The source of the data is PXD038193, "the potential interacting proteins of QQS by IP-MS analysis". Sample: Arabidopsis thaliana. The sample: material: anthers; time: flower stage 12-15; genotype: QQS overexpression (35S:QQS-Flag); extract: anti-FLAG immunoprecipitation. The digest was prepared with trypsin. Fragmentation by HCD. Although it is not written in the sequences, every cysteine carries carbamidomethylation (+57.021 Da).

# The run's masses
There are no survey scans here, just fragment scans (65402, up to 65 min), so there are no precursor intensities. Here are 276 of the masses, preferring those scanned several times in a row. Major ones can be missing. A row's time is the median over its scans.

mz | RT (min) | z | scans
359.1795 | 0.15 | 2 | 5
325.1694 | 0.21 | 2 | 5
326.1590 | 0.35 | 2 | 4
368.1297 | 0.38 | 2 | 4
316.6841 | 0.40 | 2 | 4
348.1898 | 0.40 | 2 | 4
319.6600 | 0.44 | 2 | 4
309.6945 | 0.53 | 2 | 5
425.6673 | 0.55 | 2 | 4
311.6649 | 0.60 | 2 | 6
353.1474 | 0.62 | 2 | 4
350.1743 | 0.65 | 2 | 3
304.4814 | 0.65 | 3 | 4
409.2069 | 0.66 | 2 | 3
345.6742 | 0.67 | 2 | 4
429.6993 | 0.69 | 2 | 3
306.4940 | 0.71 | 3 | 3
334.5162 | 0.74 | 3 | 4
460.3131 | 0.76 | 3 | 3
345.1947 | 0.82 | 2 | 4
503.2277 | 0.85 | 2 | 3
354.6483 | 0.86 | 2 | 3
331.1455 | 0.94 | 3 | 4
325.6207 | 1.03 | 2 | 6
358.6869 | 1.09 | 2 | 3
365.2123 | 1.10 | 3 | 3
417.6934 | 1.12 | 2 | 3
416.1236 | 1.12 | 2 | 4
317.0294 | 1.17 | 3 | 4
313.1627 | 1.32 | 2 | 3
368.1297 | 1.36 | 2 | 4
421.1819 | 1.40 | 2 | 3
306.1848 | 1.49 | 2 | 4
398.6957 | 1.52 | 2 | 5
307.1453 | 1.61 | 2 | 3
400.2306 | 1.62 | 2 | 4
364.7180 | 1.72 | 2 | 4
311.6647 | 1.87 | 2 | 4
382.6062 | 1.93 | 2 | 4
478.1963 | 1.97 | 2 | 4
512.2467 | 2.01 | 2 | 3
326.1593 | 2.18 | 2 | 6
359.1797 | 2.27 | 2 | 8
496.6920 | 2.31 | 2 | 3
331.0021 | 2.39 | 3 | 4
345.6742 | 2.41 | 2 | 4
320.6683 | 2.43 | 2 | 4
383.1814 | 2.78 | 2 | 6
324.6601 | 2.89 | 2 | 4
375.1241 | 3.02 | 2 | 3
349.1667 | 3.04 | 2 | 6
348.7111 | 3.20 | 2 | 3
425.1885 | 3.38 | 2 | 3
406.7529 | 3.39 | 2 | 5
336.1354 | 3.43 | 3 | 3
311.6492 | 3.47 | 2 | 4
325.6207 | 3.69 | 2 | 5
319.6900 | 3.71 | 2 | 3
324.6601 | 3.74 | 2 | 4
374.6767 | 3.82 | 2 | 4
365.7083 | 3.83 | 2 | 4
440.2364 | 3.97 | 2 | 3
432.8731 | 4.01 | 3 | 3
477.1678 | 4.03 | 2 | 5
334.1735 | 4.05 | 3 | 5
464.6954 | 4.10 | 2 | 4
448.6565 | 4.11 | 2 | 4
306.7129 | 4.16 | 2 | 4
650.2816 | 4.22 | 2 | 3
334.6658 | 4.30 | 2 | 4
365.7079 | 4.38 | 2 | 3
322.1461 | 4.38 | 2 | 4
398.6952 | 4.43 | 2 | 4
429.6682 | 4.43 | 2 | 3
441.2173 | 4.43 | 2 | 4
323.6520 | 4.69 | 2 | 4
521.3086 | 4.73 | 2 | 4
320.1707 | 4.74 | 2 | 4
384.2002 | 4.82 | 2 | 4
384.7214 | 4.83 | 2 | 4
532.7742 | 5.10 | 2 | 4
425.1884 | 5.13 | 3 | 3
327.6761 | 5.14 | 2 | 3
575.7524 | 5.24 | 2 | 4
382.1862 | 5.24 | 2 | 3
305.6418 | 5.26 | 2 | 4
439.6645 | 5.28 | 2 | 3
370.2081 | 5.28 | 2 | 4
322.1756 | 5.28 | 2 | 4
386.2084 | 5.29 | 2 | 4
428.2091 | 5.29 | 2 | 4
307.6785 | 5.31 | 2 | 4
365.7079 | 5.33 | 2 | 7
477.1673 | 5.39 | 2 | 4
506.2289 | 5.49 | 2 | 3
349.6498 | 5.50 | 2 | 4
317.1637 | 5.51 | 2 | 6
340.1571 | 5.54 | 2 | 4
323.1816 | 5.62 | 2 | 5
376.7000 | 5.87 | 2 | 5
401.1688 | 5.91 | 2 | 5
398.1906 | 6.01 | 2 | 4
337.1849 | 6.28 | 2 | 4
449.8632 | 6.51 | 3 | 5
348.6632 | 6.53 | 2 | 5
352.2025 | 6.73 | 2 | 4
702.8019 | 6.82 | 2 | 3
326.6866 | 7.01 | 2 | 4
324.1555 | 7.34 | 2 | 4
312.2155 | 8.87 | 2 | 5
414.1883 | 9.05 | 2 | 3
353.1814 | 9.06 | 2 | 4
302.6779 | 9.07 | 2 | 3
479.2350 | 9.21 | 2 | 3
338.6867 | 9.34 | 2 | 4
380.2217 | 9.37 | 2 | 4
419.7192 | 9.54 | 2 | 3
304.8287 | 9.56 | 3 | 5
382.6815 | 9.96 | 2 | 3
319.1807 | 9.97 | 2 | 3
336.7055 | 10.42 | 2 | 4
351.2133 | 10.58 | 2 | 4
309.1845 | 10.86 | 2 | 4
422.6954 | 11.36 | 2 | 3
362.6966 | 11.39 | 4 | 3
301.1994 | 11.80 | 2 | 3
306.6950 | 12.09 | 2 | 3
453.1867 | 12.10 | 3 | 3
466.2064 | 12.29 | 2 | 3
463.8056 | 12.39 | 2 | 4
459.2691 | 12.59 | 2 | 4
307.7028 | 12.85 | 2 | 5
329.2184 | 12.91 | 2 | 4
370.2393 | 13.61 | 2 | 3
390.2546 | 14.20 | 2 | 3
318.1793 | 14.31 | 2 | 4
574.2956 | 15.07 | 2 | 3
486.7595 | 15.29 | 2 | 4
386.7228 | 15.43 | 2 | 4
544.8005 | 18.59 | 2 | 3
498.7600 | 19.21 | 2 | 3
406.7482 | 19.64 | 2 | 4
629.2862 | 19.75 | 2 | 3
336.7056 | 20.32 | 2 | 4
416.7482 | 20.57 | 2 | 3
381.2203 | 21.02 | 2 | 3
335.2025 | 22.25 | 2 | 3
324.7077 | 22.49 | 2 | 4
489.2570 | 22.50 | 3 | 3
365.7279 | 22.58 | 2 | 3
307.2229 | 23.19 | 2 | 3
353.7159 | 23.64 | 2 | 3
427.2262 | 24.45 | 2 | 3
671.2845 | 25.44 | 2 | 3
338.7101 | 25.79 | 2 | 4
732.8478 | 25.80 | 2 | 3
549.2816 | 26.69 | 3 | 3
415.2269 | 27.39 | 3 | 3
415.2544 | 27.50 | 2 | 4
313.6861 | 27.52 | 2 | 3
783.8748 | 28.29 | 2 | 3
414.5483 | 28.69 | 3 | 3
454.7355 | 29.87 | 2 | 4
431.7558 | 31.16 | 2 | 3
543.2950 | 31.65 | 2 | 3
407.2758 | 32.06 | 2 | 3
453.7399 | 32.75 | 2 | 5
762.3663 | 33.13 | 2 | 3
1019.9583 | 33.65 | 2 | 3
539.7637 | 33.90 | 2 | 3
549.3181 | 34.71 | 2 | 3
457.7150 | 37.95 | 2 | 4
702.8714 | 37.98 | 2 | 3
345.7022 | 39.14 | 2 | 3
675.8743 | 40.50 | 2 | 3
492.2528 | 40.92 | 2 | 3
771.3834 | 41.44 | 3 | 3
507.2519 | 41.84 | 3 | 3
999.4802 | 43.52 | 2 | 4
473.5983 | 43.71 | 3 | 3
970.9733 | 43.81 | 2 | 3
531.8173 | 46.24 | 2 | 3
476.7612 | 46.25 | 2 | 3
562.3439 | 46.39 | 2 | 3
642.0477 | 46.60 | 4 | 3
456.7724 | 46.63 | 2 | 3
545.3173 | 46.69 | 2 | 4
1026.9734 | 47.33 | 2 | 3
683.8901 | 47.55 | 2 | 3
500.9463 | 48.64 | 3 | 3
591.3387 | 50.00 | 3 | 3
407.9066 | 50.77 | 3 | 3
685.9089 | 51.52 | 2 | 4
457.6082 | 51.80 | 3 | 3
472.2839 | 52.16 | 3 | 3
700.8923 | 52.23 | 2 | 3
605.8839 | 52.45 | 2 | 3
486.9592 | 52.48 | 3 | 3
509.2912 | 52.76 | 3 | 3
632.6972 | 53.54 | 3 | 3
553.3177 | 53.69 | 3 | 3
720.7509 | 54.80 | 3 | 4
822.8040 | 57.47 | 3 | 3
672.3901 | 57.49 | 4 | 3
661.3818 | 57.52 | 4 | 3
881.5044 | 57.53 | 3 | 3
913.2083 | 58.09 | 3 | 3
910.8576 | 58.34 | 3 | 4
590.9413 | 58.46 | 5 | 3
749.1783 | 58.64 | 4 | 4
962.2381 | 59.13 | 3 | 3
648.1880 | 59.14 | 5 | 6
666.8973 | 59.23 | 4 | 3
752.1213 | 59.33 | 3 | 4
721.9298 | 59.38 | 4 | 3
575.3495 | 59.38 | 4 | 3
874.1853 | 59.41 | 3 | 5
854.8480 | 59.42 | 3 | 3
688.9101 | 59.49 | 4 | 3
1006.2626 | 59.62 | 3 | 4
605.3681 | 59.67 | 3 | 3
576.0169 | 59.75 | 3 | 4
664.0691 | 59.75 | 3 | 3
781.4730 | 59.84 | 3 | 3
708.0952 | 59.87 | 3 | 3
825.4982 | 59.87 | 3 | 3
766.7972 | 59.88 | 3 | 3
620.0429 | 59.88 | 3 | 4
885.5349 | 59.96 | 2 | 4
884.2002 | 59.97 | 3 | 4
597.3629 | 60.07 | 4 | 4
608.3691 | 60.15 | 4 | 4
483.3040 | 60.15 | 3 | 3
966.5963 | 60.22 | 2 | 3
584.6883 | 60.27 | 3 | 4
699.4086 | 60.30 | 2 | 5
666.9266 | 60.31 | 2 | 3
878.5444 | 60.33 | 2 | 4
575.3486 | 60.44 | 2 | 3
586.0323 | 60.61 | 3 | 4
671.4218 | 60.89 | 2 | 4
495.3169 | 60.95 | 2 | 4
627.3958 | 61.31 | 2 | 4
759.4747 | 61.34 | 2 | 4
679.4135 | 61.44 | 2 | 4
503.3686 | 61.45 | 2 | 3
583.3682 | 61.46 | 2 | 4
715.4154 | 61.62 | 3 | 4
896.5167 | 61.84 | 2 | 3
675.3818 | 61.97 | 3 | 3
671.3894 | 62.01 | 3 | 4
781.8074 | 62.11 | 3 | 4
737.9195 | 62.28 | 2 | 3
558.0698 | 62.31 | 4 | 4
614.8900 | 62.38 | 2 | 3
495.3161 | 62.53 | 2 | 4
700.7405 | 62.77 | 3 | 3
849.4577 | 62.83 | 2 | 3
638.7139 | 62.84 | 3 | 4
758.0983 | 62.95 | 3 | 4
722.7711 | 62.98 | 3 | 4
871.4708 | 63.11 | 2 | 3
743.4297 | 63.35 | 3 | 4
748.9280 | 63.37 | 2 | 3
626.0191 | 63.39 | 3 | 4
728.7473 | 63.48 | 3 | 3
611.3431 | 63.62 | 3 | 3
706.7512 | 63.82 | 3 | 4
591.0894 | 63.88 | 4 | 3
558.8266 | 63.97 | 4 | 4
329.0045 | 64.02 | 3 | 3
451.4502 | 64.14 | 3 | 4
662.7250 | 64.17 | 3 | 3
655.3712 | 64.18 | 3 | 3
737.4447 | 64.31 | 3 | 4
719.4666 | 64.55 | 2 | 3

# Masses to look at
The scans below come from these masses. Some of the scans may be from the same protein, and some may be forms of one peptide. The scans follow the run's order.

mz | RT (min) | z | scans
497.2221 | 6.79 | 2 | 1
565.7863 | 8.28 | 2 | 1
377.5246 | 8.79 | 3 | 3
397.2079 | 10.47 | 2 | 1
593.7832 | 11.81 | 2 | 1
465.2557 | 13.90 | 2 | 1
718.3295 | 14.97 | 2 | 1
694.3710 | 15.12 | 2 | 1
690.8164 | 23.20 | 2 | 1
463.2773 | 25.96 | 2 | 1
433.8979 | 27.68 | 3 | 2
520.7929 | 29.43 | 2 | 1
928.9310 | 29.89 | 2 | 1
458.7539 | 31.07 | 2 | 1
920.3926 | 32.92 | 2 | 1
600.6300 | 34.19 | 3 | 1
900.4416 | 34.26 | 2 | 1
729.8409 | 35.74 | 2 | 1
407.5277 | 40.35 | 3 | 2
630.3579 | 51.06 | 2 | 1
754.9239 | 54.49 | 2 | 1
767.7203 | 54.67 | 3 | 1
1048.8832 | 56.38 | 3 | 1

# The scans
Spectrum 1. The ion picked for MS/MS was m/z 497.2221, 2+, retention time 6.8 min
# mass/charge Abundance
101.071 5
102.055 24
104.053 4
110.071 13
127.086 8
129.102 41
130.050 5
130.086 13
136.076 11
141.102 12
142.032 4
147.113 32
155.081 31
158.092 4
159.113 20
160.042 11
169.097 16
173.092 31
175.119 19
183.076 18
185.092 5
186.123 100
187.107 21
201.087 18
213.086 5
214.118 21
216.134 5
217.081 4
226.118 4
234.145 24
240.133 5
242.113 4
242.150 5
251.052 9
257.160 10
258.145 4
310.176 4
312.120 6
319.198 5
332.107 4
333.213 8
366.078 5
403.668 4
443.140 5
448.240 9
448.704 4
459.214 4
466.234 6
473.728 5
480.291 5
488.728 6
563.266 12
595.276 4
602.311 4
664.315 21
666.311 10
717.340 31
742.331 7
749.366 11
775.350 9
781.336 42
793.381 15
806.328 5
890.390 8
Annotated peaks: 129.102 y(1)-18, 147.113 y(1), 173.092 a(2), 102.055 a(1), 234.145 y(2), 664.315 y(6), 201.087 b(2), 183.076 b(2)-18, 130.086 y(1)-17, 563.266 y(5), 775.350 y(7)-18, 448.240 y(4), 333.213 y(3), 312.120 b(3)-18, 216.134 y(2)-18, 332.107 int(TDD)
Match: EAETDDVSK
Match probability: 99%

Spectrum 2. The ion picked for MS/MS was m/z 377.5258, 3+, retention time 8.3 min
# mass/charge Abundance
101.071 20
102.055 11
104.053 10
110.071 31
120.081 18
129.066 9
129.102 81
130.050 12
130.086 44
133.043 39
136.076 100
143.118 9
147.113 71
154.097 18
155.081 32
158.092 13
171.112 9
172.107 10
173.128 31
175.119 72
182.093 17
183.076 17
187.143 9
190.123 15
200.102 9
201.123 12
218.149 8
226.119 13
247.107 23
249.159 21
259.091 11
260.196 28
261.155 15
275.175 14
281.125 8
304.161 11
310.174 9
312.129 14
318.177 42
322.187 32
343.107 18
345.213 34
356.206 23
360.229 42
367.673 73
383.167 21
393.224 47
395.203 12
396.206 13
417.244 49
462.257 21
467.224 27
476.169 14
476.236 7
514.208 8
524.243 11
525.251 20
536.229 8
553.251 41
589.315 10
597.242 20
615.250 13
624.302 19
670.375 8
Annotated peaks: 129.102 y(1)-18, 147.113 y(1), 417.244 y(4), 130.086 y(1)-17, 318.177 y(3), 110.071 Imm-H, 383.167 b(4), 597.242 b(6)-18, 261.155 y(2), 312.129 b(3), 615.250 b(6), 104.053 Imm-M, 514.208 b(5)
Match: SSHAMTVVGNK
Match probability: 99%

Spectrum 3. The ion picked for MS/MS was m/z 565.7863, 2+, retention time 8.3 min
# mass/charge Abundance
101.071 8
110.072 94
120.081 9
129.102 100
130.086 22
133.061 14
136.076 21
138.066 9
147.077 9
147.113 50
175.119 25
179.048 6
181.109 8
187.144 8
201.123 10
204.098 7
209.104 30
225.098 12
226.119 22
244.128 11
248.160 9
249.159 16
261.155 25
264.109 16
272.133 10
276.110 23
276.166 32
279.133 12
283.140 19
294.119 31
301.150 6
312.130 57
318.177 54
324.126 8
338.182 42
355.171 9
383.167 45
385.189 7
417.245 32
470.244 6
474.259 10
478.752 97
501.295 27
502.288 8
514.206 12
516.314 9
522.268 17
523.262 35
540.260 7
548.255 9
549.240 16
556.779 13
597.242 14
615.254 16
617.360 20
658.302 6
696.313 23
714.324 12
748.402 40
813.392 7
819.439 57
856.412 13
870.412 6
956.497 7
The same neutral mass as scan 2, at another charge and at about the same time. The peaks in common include that scan's b(3), b(4), b(5), b(6), y(1), y(2), y(3) and y(4).
Annotated peaks: 129.102 y(1)-18, 478.752 y(9)^2, 110.072 Imm-H, 312.130 b(3), 819.439 y(8), 318.177 y(3), 147.113 y(1), 383.167 b(4), 748.402 y(7), 417.245 y(4), 294.119 b(3)-18, 209.104 int(HA), 261.155 y(2), 696.313 b(7)-18, 130.086 y(1)-17, 617.360 y(6), 522.268 y(10)^2, 615.254 b(6), 597.242 b(6)-18, 556.779 p-18^2, 514.206 b(5), 225.098 int(SH), 714.324 b(7), 244.128 y(2)-17, 201.123 int(TV), 355.171 a(4), 147.077 a(2), 516.314 y(5), 181.109 int(HA-28), 813.392 b(8), 956.497 y(9), 301.150 y(3)-17, 470.244 y(9)-17^2, 870.412 b(9)
Match: SSHAMTVVGNK
Match probability: 99%

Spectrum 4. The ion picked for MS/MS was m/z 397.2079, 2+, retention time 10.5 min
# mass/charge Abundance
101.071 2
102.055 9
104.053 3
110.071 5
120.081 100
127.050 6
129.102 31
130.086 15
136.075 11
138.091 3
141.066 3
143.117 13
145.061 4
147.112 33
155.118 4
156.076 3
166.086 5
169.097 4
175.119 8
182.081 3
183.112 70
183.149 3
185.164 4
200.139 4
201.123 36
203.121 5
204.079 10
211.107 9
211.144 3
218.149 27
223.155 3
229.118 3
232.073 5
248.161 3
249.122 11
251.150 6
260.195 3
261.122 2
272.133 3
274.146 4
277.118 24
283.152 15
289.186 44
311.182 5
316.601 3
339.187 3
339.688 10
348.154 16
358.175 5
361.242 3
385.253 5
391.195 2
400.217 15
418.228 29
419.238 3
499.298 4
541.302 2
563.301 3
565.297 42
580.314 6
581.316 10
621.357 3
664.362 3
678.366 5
Annotated peaks: 120.081 Imm-F, 289.186 y(3), 565.297 y(5), 201.123 a(2), 147.112 y(1), 129.102 y(1)-18, 418.228 y(4), 218.149 y(2), 277.118 int(FE), 348.154 int(FEA), 400.217 y(4)-18, 283.152 y(5)^2, 130.086 y(1)-17, 249.122 int(FE-28), 102.055 a(1), 211.107 b(2)-18, 358.175 b(3)-18, 200.139 y(2)-18, 274.146 y(5)-18^2, 229.118 b(2), 664.362 y(6)
Match: EVFEAAK
Match probability: 95%

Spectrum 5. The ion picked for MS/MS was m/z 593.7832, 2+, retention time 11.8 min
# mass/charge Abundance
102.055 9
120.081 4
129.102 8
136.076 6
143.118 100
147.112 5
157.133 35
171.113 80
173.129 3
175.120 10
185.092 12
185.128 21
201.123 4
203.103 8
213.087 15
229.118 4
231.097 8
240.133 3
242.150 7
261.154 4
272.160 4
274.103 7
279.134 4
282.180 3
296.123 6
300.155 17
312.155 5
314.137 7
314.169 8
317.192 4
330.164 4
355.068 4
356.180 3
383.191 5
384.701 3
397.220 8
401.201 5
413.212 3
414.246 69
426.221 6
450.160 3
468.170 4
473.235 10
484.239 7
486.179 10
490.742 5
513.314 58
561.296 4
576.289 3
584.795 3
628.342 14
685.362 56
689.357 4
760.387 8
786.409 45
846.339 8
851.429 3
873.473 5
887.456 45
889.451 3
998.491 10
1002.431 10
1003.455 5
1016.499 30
Annotated peaks: 157.133 a(2), 185.128 b(2), 473.235 y(4), 1002.431 y(9), 102.055 Imm-E, 129.102 y(1)-18, 846.339 y(7), 242.150 b(3), 147.112 y(1), 261.154 y(2)
Match: AIGVDEEPDNK
Match probability: 65%

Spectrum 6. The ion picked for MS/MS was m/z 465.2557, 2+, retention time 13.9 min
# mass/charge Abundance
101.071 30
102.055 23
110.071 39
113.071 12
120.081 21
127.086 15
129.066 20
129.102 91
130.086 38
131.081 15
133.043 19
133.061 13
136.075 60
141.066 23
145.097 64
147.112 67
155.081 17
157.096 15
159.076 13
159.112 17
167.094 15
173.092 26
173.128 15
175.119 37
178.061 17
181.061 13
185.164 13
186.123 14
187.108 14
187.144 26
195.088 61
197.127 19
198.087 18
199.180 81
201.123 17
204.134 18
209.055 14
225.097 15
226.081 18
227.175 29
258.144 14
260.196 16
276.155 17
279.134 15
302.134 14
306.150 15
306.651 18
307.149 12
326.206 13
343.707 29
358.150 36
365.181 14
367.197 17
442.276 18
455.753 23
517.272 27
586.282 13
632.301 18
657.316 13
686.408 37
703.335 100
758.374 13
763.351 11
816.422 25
Annotated peaks: 703.335 y(6), 199.180 a(2), 175.119 y(1), 227.175 b(2), 517.272 y(4), 816.422 y(7), 102.055 Imm-E, 632.301 y(5)
Match: ILADVNER
Match probability: 98%

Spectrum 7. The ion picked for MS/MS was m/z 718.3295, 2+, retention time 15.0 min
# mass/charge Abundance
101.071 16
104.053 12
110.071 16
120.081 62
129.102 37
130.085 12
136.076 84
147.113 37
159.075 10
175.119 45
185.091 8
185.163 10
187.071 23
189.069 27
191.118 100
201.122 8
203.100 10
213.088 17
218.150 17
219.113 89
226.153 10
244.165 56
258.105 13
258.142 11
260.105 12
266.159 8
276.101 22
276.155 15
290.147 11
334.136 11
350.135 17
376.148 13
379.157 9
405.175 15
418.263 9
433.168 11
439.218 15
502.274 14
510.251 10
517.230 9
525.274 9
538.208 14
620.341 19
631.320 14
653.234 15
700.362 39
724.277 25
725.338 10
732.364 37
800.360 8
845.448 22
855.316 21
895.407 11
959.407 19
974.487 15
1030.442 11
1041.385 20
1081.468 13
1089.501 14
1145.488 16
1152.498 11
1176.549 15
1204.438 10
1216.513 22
Annotated peaks: 175.119 y(1), 732.364 y(6), 189.069 b(2), 845.448 y(7), 101.071 Imm-Q, 974.487 y(8), 1176.549 y(10), 502.274 y(4), 631.320 y(5), 104.053 Imm-M, 260.105 b(3)
Match: MGASDELTEQQAR
Match probability: 99%

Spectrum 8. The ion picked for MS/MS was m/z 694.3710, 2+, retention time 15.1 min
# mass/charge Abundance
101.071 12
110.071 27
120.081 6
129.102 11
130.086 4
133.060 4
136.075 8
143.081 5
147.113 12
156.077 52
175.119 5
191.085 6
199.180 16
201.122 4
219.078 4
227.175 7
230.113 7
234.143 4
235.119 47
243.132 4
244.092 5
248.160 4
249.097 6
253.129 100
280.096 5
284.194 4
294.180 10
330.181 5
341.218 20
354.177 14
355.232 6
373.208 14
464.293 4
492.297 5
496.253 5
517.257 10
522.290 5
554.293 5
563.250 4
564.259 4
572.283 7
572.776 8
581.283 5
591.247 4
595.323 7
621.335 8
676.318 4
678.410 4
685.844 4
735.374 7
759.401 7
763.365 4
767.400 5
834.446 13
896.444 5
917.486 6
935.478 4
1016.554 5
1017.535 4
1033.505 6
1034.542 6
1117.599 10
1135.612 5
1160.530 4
Annotated peaks: 253.129 y(2), 156.077 y(1), 235.119 y(2)-18, 110.071 Imm-H, 199.180 a(2), 354.177 y(3), 834.446 b(7), 101.071 Imm-Q, 517.257 y(9)^2, 1117.599 b(10)-18, 621.335 b(5), 572.776 y(10)-17^2, 572.283 y(10)-18^2, 227.175 b(2), 735.374 b(6), 917.486 b(8)-18, 355.232 b(3), 1033.505 y(9), 554.293 y(5), 492.297 b(4), 767.400 y(7), 1016.554 b(9)-18, 896.444 y(8), 244.092 int(EN), 1135.612 b(10), 581.283 y(10)^2, 201.122 int(VT), 1017.535 b(9)-17
Match: LIQHENVTVTPH
Match probability: 99%

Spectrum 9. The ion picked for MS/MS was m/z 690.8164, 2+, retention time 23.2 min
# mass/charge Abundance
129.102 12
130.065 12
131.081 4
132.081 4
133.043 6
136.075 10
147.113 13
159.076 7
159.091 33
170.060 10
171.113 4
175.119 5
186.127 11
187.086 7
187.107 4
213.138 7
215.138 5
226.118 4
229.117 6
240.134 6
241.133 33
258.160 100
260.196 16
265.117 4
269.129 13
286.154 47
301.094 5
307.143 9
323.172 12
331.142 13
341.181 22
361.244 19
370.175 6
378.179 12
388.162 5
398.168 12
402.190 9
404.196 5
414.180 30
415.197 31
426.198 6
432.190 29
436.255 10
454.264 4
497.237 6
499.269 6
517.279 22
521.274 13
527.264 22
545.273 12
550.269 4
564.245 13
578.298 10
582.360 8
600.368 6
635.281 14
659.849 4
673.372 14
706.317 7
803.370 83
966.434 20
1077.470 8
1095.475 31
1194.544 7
Annotated peaks: 258.160 a(2), 803.370 y(8), 286.154 b(2), 159.091 Imm-W, 415.197 b(3), 1095.475 y(10), 966.434 y(9), 635.281 y(6), 564.245 y(5), 147.113 y(1), 378.179 y(3), 129.102 y(1)-18, 136.075 Imm-Y, 402.190 y(8)^2, 307.143 y(2), 1077.470 y(10)-18, 1194.544 y(11), 706.317 y(7), 497.237 int(PAAGEA), 426.198 int(PAAGE), 240.134 int(PAA), 133.043 Imm-C(cam), 229.117 int(VE)
Match: WVEYPAAGEACK
Match probability: 99%

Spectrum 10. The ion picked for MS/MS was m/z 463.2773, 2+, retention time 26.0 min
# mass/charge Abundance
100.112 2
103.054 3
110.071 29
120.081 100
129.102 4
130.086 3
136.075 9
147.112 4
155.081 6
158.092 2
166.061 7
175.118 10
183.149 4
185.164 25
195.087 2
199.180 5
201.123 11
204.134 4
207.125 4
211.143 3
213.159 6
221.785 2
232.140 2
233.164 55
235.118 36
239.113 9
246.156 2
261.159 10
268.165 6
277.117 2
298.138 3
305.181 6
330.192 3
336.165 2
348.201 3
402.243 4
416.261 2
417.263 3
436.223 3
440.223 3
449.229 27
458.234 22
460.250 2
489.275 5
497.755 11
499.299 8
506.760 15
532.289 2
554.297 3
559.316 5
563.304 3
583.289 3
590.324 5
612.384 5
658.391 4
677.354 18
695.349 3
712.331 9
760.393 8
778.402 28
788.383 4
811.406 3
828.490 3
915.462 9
Annotated peaks: 175.118 y(1), 155.081 b(2), 268.165 b(3), 559.316 y(5), 658.391 y(6), 828.490 y(8), 158.092 y(1)-17, 460.250 y(4), 232.140 y(2)
Match: PGLVVVEGR
Match probability: 90%

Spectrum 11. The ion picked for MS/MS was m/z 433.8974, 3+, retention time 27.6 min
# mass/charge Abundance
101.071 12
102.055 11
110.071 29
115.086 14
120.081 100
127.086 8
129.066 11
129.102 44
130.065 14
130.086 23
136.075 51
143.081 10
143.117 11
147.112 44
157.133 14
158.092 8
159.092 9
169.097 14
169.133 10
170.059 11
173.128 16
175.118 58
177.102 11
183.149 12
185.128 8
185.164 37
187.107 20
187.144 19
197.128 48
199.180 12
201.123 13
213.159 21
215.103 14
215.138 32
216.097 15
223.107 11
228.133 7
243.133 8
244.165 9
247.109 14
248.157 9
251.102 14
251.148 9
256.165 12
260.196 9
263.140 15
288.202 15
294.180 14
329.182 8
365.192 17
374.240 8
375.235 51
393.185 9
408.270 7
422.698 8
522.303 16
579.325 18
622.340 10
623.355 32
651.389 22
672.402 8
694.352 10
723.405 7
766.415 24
Annotated peaks: 120.081 Imm-F, 175.118 y(1), 375.235 y(3), 110.071 Imm-H, 579.325 y(5), 365.192 b(3), 522.303 y(4), 288.202 y(2), 101.071 Imm-Q, 694.352 y(6), 158.092 y(1)-17, 228.133 b(2)
Match: LNHLQDGFSLR
Match probability: 99%

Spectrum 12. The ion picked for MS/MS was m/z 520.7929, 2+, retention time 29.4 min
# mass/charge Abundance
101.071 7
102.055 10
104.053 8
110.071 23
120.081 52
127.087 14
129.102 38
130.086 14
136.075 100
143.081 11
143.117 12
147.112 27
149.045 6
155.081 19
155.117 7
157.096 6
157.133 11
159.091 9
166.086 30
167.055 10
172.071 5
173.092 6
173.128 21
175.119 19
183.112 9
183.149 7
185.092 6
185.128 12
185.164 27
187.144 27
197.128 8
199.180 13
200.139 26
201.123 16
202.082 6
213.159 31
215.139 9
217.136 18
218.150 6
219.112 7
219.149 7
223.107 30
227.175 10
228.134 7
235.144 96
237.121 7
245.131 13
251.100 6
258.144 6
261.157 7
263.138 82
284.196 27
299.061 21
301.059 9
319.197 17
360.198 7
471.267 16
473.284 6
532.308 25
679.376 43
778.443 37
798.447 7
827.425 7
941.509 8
Annotated peaks: 136.075 Imm-Y, 235.144 a(2), 263.138 b(2), 120.081 Imm-F, 679.376 y(7), 129.102 y(1)-18, 778.443 y(8), 147.112 y(1), 200.139 y(2)-18, 532.308 y(6), 155.081 int(TA-18), 319.197 y(3), 201.123 y(2)-17, 130.086 y(1)-17, 245.131 b(2)-18, 941.509 y(9), 173.092 int(TA), 258.144 y(6)-17^2, 218.150 y(2), 157.096 int(GV)
Match: VYVFGGVTAK
Match probability: 99%

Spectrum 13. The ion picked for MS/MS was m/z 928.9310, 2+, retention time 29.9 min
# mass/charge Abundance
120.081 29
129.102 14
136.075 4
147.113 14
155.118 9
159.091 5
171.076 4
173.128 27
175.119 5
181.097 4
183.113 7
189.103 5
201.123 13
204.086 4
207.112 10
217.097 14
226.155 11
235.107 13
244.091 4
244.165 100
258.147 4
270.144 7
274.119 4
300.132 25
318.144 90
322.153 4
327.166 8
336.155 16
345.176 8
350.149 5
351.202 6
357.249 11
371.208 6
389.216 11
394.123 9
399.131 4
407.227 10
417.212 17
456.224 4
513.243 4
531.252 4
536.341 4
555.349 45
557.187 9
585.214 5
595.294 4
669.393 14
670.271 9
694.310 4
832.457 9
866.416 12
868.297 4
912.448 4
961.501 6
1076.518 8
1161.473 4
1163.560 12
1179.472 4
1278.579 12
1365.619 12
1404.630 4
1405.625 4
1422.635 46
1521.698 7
Annotated peaks: 244.165 y(2), 318.144 b(3)-18, 1422.635 y(13), 555.349 y(5), 120.081 Imm-F, 173.128 int(TV-28), 417.212 b(4)-18, 336.155 b(3), 147.113 y(1), 129.102 y(1)-18, 217.097 b(2)-18, 669.393 y(6), 235.107 b(2), 201.123 int(TV), 1365.619 y(12), 1163.560 y(10), 1278.579 y(11), 226.155 y(2)-18, 357.249 y(3), 207.112 a(2), 832.457 y(7), 345.176 int(STVG), 1076.518 y(9), 183.113 int(TV-18), 1521.698 y(14), 961.501 y(8), 136.075 Imm-Y, 1405.625 y(13)-17, 1404.630 y(13)-18, 258.147 int(TVG), 694.310 b(7)
Match: FSTVGSDSDEYNPTLPK
Match probability: 99%

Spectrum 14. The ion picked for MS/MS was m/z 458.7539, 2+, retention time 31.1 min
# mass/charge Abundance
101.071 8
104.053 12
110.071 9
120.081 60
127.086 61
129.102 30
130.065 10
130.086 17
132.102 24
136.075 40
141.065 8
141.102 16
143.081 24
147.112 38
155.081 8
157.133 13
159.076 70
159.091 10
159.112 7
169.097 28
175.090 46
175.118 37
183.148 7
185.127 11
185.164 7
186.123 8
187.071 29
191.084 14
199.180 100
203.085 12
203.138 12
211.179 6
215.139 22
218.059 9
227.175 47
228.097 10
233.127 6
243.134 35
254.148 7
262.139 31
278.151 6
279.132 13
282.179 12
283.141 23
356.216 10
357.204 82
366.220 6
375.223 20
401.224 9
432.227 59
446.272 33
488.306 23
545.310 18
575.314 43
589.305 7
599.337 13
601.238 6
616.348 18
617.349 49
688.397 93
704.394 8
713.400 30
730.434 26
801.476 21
Annotated peaks: 357.204 y(6)-17^2, 159.076 a(2), 617.349 y(5), 147.112 y(1), 262.139 y(2), 129.102 y(1)-18, 713.400 y(6)-17, 187.071 b(2), 730.434 y(6), 488.306 y(4), 801.476 y(7), 375.223 y(3), 130.086 y(1)-17, 599.337 y(5)-18, 356.216 int(IEL)
Match: DAIELLDK
Match probability: 99%

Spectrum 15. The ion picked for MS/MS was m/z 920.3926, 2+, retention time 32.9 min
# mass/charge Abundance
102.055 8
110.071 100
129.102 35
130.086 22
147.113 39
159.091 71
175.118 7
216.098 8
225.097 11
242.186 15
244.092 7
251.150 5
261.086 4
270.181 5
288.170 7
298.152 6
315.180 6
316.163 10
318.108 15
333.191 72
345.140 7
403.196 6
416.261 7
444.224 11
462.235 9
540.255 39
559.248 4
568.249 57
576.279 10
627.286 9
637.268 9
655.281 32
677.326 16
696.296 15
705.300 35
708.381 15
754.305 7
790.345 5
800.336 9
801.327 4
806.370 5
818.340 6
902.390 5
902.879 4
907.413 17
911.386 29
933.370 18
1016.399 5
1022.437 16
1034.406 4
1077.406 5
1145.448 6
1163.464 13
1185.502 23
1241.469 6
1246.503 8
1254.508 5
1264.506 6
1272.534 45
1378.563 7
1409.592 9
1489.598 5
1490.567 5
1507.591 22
Annotated peaks: 110.071 Imm-H, 333.191 y(2), 159.091 Imm-W, 568.249 b(5), 1272.534 y(10), 147.113 y(1), 540.255 a(5), 705.300 y(11)^2, 129.102 y(1)-18, 655.281 b(6), 911.386 p-18^2, 1185.502 y(9), 130.086 y(1)-17, 1507.591 b(13), 933.370 b(8), 907.413 y(7), 677.326 y(5), 1022.437 y(8), 318.108 b(3), 696.296 y(11)-18^2, 1163.464 b(10), 225.097 int(HS), 444.224 y(3)-18, 576.279 y(4), 316.163 y(2)-17, 1409.592 y(11), 637.268 b(6)-18, 800.336 b(7)-18, 627.286 a(6), 462.235 y(3), 102.055 Imm-E, 1246.503 b(11)-18, 216.098 int(TN), 1378.563 b(12), 345.140 int(ETN), 244.092 int(NE), 754.305 b(13)^2, 818.340 b(7), 1264.506 b(11), 315.180 y(2)-18, 1145.448 b(10)-18, 790.345 y(13)^2, 806.370 y(6), 1489.598 b(13)-18, 1016.399 b(9)-18, 251.150 int(LH), 1490.567 b(13)-17, 261.086 b(2), 559.248 y(4)-17
Match: YN(-nh3)GLHSYDTETNEWK
Match probability: 75%

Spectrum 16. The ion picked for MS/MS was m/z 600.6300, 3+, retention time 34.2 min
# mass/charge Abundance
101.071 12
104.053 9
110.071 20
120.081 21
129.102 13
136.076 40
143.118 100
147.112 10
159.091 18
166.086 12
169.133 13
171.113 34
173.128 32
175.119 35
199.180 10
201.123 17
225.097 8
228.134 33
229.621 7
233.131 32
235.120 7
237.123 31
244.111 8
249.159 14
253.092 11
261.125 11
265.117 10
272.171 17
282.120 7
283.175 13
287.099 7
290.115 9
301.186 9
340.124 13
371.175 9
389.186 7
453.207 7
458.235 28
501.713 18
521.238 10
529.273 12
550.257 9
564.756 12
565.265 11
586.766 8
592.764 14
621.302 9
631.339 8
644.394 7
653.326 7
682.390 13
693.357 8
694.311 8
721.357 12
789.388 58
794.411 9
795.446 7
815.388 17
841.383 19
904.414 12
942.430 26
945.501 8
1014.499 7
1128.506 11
Annotated peaks: 143.118 a(2), 789.388 y(7), 136.076 Imm-Y, 175.119 y(1), 171.113 b(2), 228.134 b(3), 173.128 int(TV-28), 458.235 y(4), 110.071 Imm-H, 815.388 y(15)^2, 201.123 int(TV), 340.124 int(SHD), 529.273 y(5), 904.414 y(8), 721.357 y(13)^2, 564.756 y(10)^2, 261.125 int(PY), 1128.506 y(10), 253.092 int(HD), 521.238 y(9)^2, 290.115 int(GMT), 104.053 Imm-M, 621.302 y(11)^2, 225.097 int(SH), 453.207 int(ISHD), 229.621 y(4)^2, 389.186 int(GMTV)
Match: GLGMTVISHDPYAPADR
Match probability: 99%

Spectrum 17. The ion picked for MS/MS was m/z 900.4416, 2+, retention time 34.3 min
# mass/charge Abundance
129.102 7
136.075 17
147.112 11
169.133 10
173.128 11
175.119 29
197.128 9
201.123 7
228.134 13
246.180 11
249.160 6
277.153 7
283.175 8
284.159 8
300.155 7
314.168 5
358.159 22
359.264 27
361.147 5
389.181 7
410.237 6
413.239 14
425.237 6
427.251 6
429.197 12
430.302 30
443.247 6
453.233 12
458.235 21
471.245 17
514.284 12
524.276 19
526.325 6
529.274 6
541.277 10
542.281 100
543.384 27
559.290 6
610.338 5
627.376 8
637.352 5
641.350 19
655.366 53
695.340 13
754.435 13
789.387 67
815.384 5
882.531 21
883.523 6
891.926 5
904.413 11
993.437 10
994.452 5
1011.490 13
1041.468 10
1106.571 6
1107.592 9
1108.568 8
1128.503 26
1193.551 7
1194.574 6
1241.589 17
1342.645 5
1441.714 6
The same neutral mass as scan 16, in a different charge state and at about the same time. Recurring here: that scan's b(3), y(1), y(4), y(5), y(7), y(8), y(10) and y(15)^2.
Annotated peaks: 789.387 y(7), 175.119 y(1), 1128.503 y(10), 458.235 y(4), 1241.589 y(11), 136.075 Imm-Y, 228.134 b(3), 1011.490 b(10), 904.413 y(8), 541.277 b(6)-18, 1041.468 y(9), 389.181 int(GMTV), 559.290 b(6), 529.274 y(5), 1441.714 y(13), 1342.645 b(13), 815.384 y(15)^2, 891.926 p-17^2
Match: GLGMTVISHDPYAPADR
Match probability: 99%

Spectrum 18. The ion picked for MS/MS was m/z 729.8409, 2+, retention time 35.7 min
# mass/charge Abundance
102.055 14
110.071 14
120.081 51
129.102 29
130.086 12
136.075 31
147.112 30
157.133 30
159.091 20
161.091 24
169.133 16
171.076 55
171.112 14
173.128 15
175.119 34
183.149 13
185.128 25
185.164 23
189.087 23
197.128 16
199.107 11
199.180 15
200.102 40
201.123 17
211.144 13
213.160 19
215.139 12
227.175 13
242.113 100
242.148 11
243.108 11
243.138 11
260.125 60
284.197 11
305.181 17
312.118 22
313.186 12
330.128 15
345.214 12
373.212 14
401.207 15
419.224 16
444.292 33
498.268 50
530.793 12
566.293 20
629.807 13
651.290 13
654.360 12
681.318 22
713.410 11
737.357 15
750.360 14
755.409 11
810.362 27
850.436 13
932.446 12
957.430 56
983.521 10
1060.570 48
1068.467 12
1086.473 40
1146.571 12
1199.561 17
Annotated peaks: 242.113 b(3)-18, 260.125 b(3), 957.430 y(8), 171.076 b(2)-18, 120.081 Imm-F, 1086.473 y(9), 157.133 int(AL-28), 147.112 y(1), 129.102 y(1)-18, 810.362 y(7), 185.128 int(AL), 161.091 a(2), 189.087 b(2), 681.318 y(6), 566.293 y(5), 1199.561 y(10), 305.181 y(3), 201.123 y(2)-17, 419.224 y(4), 102.055 Imm-E, 373.212 b(4), 345.214 a(4), 1068.467 y(9)-18, 130.086 y(1)-17
Match: TSALEFEDFNSAK
Match probability: 99%

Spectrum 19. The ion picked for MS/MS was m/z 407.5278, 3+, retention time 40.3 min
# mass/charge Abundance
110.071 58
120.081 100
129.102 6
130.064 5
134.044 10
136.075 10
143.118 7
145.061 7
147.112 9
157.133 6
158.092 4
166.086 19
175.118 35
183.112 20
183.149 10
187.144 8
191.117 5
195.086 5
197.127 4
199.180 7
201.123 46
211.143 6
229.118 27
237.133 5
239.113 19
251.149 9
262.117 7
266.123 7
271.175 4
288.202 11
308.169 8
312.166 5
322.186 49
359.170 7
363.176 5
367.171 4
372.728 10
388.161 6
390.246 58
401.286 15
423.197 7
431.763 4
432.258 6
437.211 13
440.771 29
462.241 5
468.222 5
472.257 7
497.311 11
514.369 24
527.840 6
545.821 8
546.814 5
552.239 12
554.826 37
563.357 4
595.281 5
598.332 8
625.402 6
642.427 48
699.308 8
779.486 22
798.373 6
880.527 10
Annotated peaks: 120.081 Imm-F, 110.071 Imm-H, 322.186 y(2), 175.118 y(1), 437.211 y(3), 552.239 y(4), 699.308 y(5), 308.169 int(GLH), 145.061 a(2), 423.197 b(4), 798.373 y(6), 468.222 y(7)^2, 158.092 y(1)-17
Match: DGLHVFDDFR
Match probability: 99%

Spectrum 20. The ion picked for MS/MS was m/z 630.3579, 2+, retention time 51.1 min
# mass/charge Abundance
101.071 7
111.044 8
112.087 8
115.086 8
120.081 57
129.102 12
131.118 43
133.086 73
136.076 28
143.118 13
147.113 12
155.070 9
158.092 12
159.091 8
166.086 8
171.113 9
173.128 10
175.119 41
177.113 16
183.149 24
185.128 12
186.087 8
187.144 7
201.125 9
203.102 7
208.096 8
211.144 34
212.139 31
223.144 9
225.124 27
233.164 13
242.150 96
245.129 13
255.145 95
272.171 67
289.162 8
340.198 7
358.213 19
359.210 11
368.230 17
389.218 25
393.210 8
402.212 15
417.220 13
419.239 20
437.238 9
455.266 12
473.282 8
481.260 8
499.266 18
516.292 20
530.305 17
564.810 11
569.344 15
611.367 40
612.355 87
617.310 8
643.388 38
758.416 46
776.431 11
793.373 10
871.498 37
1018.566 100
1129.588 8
Annotated peaks: 1018.566 y(8), 242.150 b(2), 120.081 Imm-F, 758.416 y(6), 175.119 y(1), 643.388 y(5), 871.498 y(7), 225.124 b(2)-17, 389.218 b(3), 530.305 y(4), 417.220 y(3), 158.092 y(1)-17, 564.810 y(9)-18^2, 112.087 Imm-R-17, 289.162 y(2), 101.071 Imm-Q
Match: IQFIDLLQNR
Match probability: 99%

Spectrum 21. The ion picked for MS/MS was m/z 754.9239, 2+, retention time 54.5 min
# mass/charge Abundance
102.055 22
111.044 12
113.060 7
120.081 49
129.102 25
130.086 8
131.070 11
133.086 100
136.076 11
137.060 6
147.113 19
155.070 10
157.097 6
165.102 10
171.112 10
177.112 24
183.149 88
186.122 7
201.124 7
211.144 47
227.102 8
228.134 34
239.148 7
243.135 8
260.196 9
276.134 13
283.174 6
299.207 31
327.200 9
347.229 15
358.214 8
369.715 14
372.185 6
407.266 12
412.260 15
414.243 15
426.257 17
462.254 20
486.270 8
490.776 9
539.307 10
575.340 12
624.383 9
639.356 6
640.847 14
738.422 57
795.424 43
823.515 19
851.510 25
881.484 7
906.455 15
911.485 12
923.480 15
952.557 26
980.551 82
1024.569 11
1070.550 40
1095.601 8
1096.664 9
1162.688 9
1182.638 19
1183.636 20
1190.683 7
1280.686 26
Annotated peaks: 120.081 Imm-F, 228.134 b(3), 299.207 a(4), 129.102 y(1)-18, 102.055 Imm-E, 1183.636 y(10) iso1, 1182.638 y(10), 147.113 y(1), 911.485 y(7), 407.266 y(3), 1024.569 y(8), 539.307 y(9)-18^2, 171.112 b(2), 327.200 b(4), 260.196 y(2), 1095.601 y(9), 130.086 y(1)-17
Match: IGGVSAIEEFVFLK
Match probability: 99%

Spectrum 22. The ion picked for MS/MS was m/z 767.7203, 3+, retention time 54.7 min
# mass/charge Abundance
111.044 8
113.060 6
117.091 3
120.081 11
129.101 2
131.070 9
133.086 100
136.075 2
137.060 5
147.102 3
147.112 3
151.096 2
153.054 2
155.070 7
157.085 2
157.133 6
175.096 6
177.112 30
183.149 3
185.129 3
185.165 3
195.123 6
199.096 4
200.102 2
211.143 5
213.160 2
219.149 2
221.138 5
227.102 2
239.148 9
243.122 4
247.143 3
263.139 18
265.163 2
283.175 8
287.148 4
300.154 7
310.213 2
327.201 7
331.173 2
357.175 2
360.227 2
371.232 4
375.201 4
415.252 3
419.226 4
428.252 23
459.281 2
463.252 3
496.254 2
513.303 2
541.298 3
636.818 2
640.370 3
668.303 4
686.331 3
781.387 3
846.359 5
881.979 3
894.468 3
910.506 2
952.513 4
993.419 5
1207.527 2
Annotated peaks: 428.252 y(4), 120.081 Imm-F, 300.154 b(3), 157.133 a(2), 993.419 y(8), 846.359 y(7), 185.129 b(2), 541.298 b(6), 640.370 b(7), 147.112 y(1), 686.331 y(6), 1207.527 y(10), 910.506 b(10), 129.101 y(1)-18, 513.303 a(6)
Match: ALDAGIVAQAALDVFCEEPPSK
Match probability: 99%

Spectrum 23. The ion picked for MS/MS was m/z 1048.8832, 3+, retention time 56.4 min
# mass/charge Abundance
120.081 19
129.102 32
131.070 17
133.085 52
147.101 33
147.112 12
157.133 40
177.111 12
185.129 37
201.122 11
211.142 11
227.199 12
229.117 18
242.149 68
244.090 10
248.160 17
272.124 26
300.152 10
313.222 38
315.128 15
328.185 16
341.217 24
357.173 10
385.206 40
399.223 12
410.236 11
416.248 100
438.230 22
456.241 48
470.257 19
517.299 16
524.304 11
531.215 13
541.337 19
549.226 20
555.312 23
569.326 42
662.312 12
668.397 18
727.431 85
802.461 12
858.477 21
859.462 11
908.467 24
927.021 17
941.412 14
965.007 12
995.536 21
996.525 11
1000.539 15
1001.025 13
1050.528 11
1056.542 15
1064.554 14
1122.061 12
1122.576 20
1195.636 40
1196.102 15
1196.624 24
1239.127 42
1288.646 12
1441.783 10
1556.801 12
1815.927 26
Annotated peaks: 416.248 y(4), 727.431 y(7), 242.149 b(3), 456.241 b(5), 569.326 b(6), 1239.127 y(23)^2, 385.206 int(LGVD), 1195.636 y(11), 157.133 a(2), 313.222 a(4), 185.129 b(2), 129.102 y(1)-18, 1815.927 y(17), 272.124 int(GVD), 341.217 b(4), 908.467 y(17)^2, 438.230 b(5)-18, 995.536 y(9), 858.477 y(8), 120.081 Imm-F, 668.397 b(7), 229.117 int(DL), 248.160 y(2), 328.185 int(VDL), 517.299 y(5), 1000.539 y(19)^2, 315.128 int(DQA), 1064.554 y(20)^2, 1122.061 y(21)^2, 147.112 y(1), 399.223 y(4)-17, 1288.646 y(24)^2, 1556.801 y(14), 965.007 y(18)^2, 211.142 int(PL), 201.122 int(IS), 244.090 int(DQ), 1441.783 y(13)
Match: ALGVDLVSFDQAISTADFVSLHMPLTPATK
Match probability: 99%

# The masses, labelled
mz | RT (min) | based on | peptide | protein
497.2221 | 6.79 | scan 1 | EAETDDVSK | NDB2
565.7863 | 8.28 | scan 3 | SSHAMTVVGNK | NSP5
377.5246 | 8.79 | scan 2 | SSHAMTVVGNK | NSP5
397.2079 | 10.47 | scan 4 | EVFEAAK | PGDH2
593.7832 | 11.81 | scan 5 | AIGVDEEPDNK (uncertain) | PGDH2, if the peptide is right
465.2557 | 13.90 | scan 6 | ILADVNER | COG3
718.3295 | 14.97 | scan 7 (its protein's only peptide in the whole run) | MGASDELTEQQAR | VPS28-1 (rests on one peptide)
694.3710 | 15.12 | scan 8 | LIQHENVTVTPH | PGDH2
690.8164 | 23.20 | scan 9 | WVEYPAAGEACK | NSP5
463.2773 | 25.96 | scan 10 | PGLVVVEGR | NSP5
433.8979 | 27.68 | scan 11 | LNHLQDGFSLR | JMJ14
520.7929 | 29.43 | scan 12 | VYVFGGVTAK | NSP5
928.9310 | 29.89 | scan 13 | FSTVGSDSDEYNPTLPK | PGDH2
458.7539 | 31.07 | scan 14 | DAIELLDK | PCMP-H66
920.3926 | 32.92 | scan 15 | YN(-nh3)GLHSYDTETNEWK (uncertain) | NSP5, if the peptide is right
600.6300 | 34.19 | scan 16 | GLGMTVISHDPYAPADR | PGDH2
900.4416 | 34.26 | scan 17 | GLGMTVISHDPYAPADR | PGDH2
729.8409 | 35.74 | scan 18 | TSALEFEDFNSAK | Translation initiation factor eIF2B subunit alpha (A0A7G2DXR9)
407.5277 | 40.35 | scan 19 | DGLHVFDDFR | STT3A
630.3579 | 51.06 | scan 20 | IQFIDLLQNR | JMJ14
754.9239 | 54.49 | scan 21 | IGGVSAIEEFVFLK | PGDH2
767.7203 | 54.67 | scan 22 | ALDAGIVAQAALDVFCEEPPSK | PGDH2
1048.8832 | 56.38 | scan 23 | ALGVDLVSFDQAISTADFVSLHMPLTPATK | PGDH2

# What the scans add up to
- Scans 2, 3, 9, 10 and 12: 4 peptides of Thiohydroximate-O-sulfate sulfur/sulfate-lyase (nitrile-forming) NSP5 (NSP5, Q93XW5). These scans cover residues 22-32, 135-144, 160-171 and 176-184 of its 326 residues. Scan 15 may belong here too.
- Scans 4, 8, 13, 16, 17, 21, 22 and 23: 7 peptides of D-3-phosphoglycerate dehydrogenase 2, chloroplastic (PGDH2, O04130). These scans cover residues 66-82, 137-143, 242-258, 261-290, 324-345, 349-360 and 610-623 of its 624 residues. Scan 5 may belong here too.
- Scans 11 and 20: 2 peptides of Lysine-specific demethylase JMJ14 (JMJ14, Q8GUI6). These scans cover residues 115-124 and 495-505 of its 954 residues.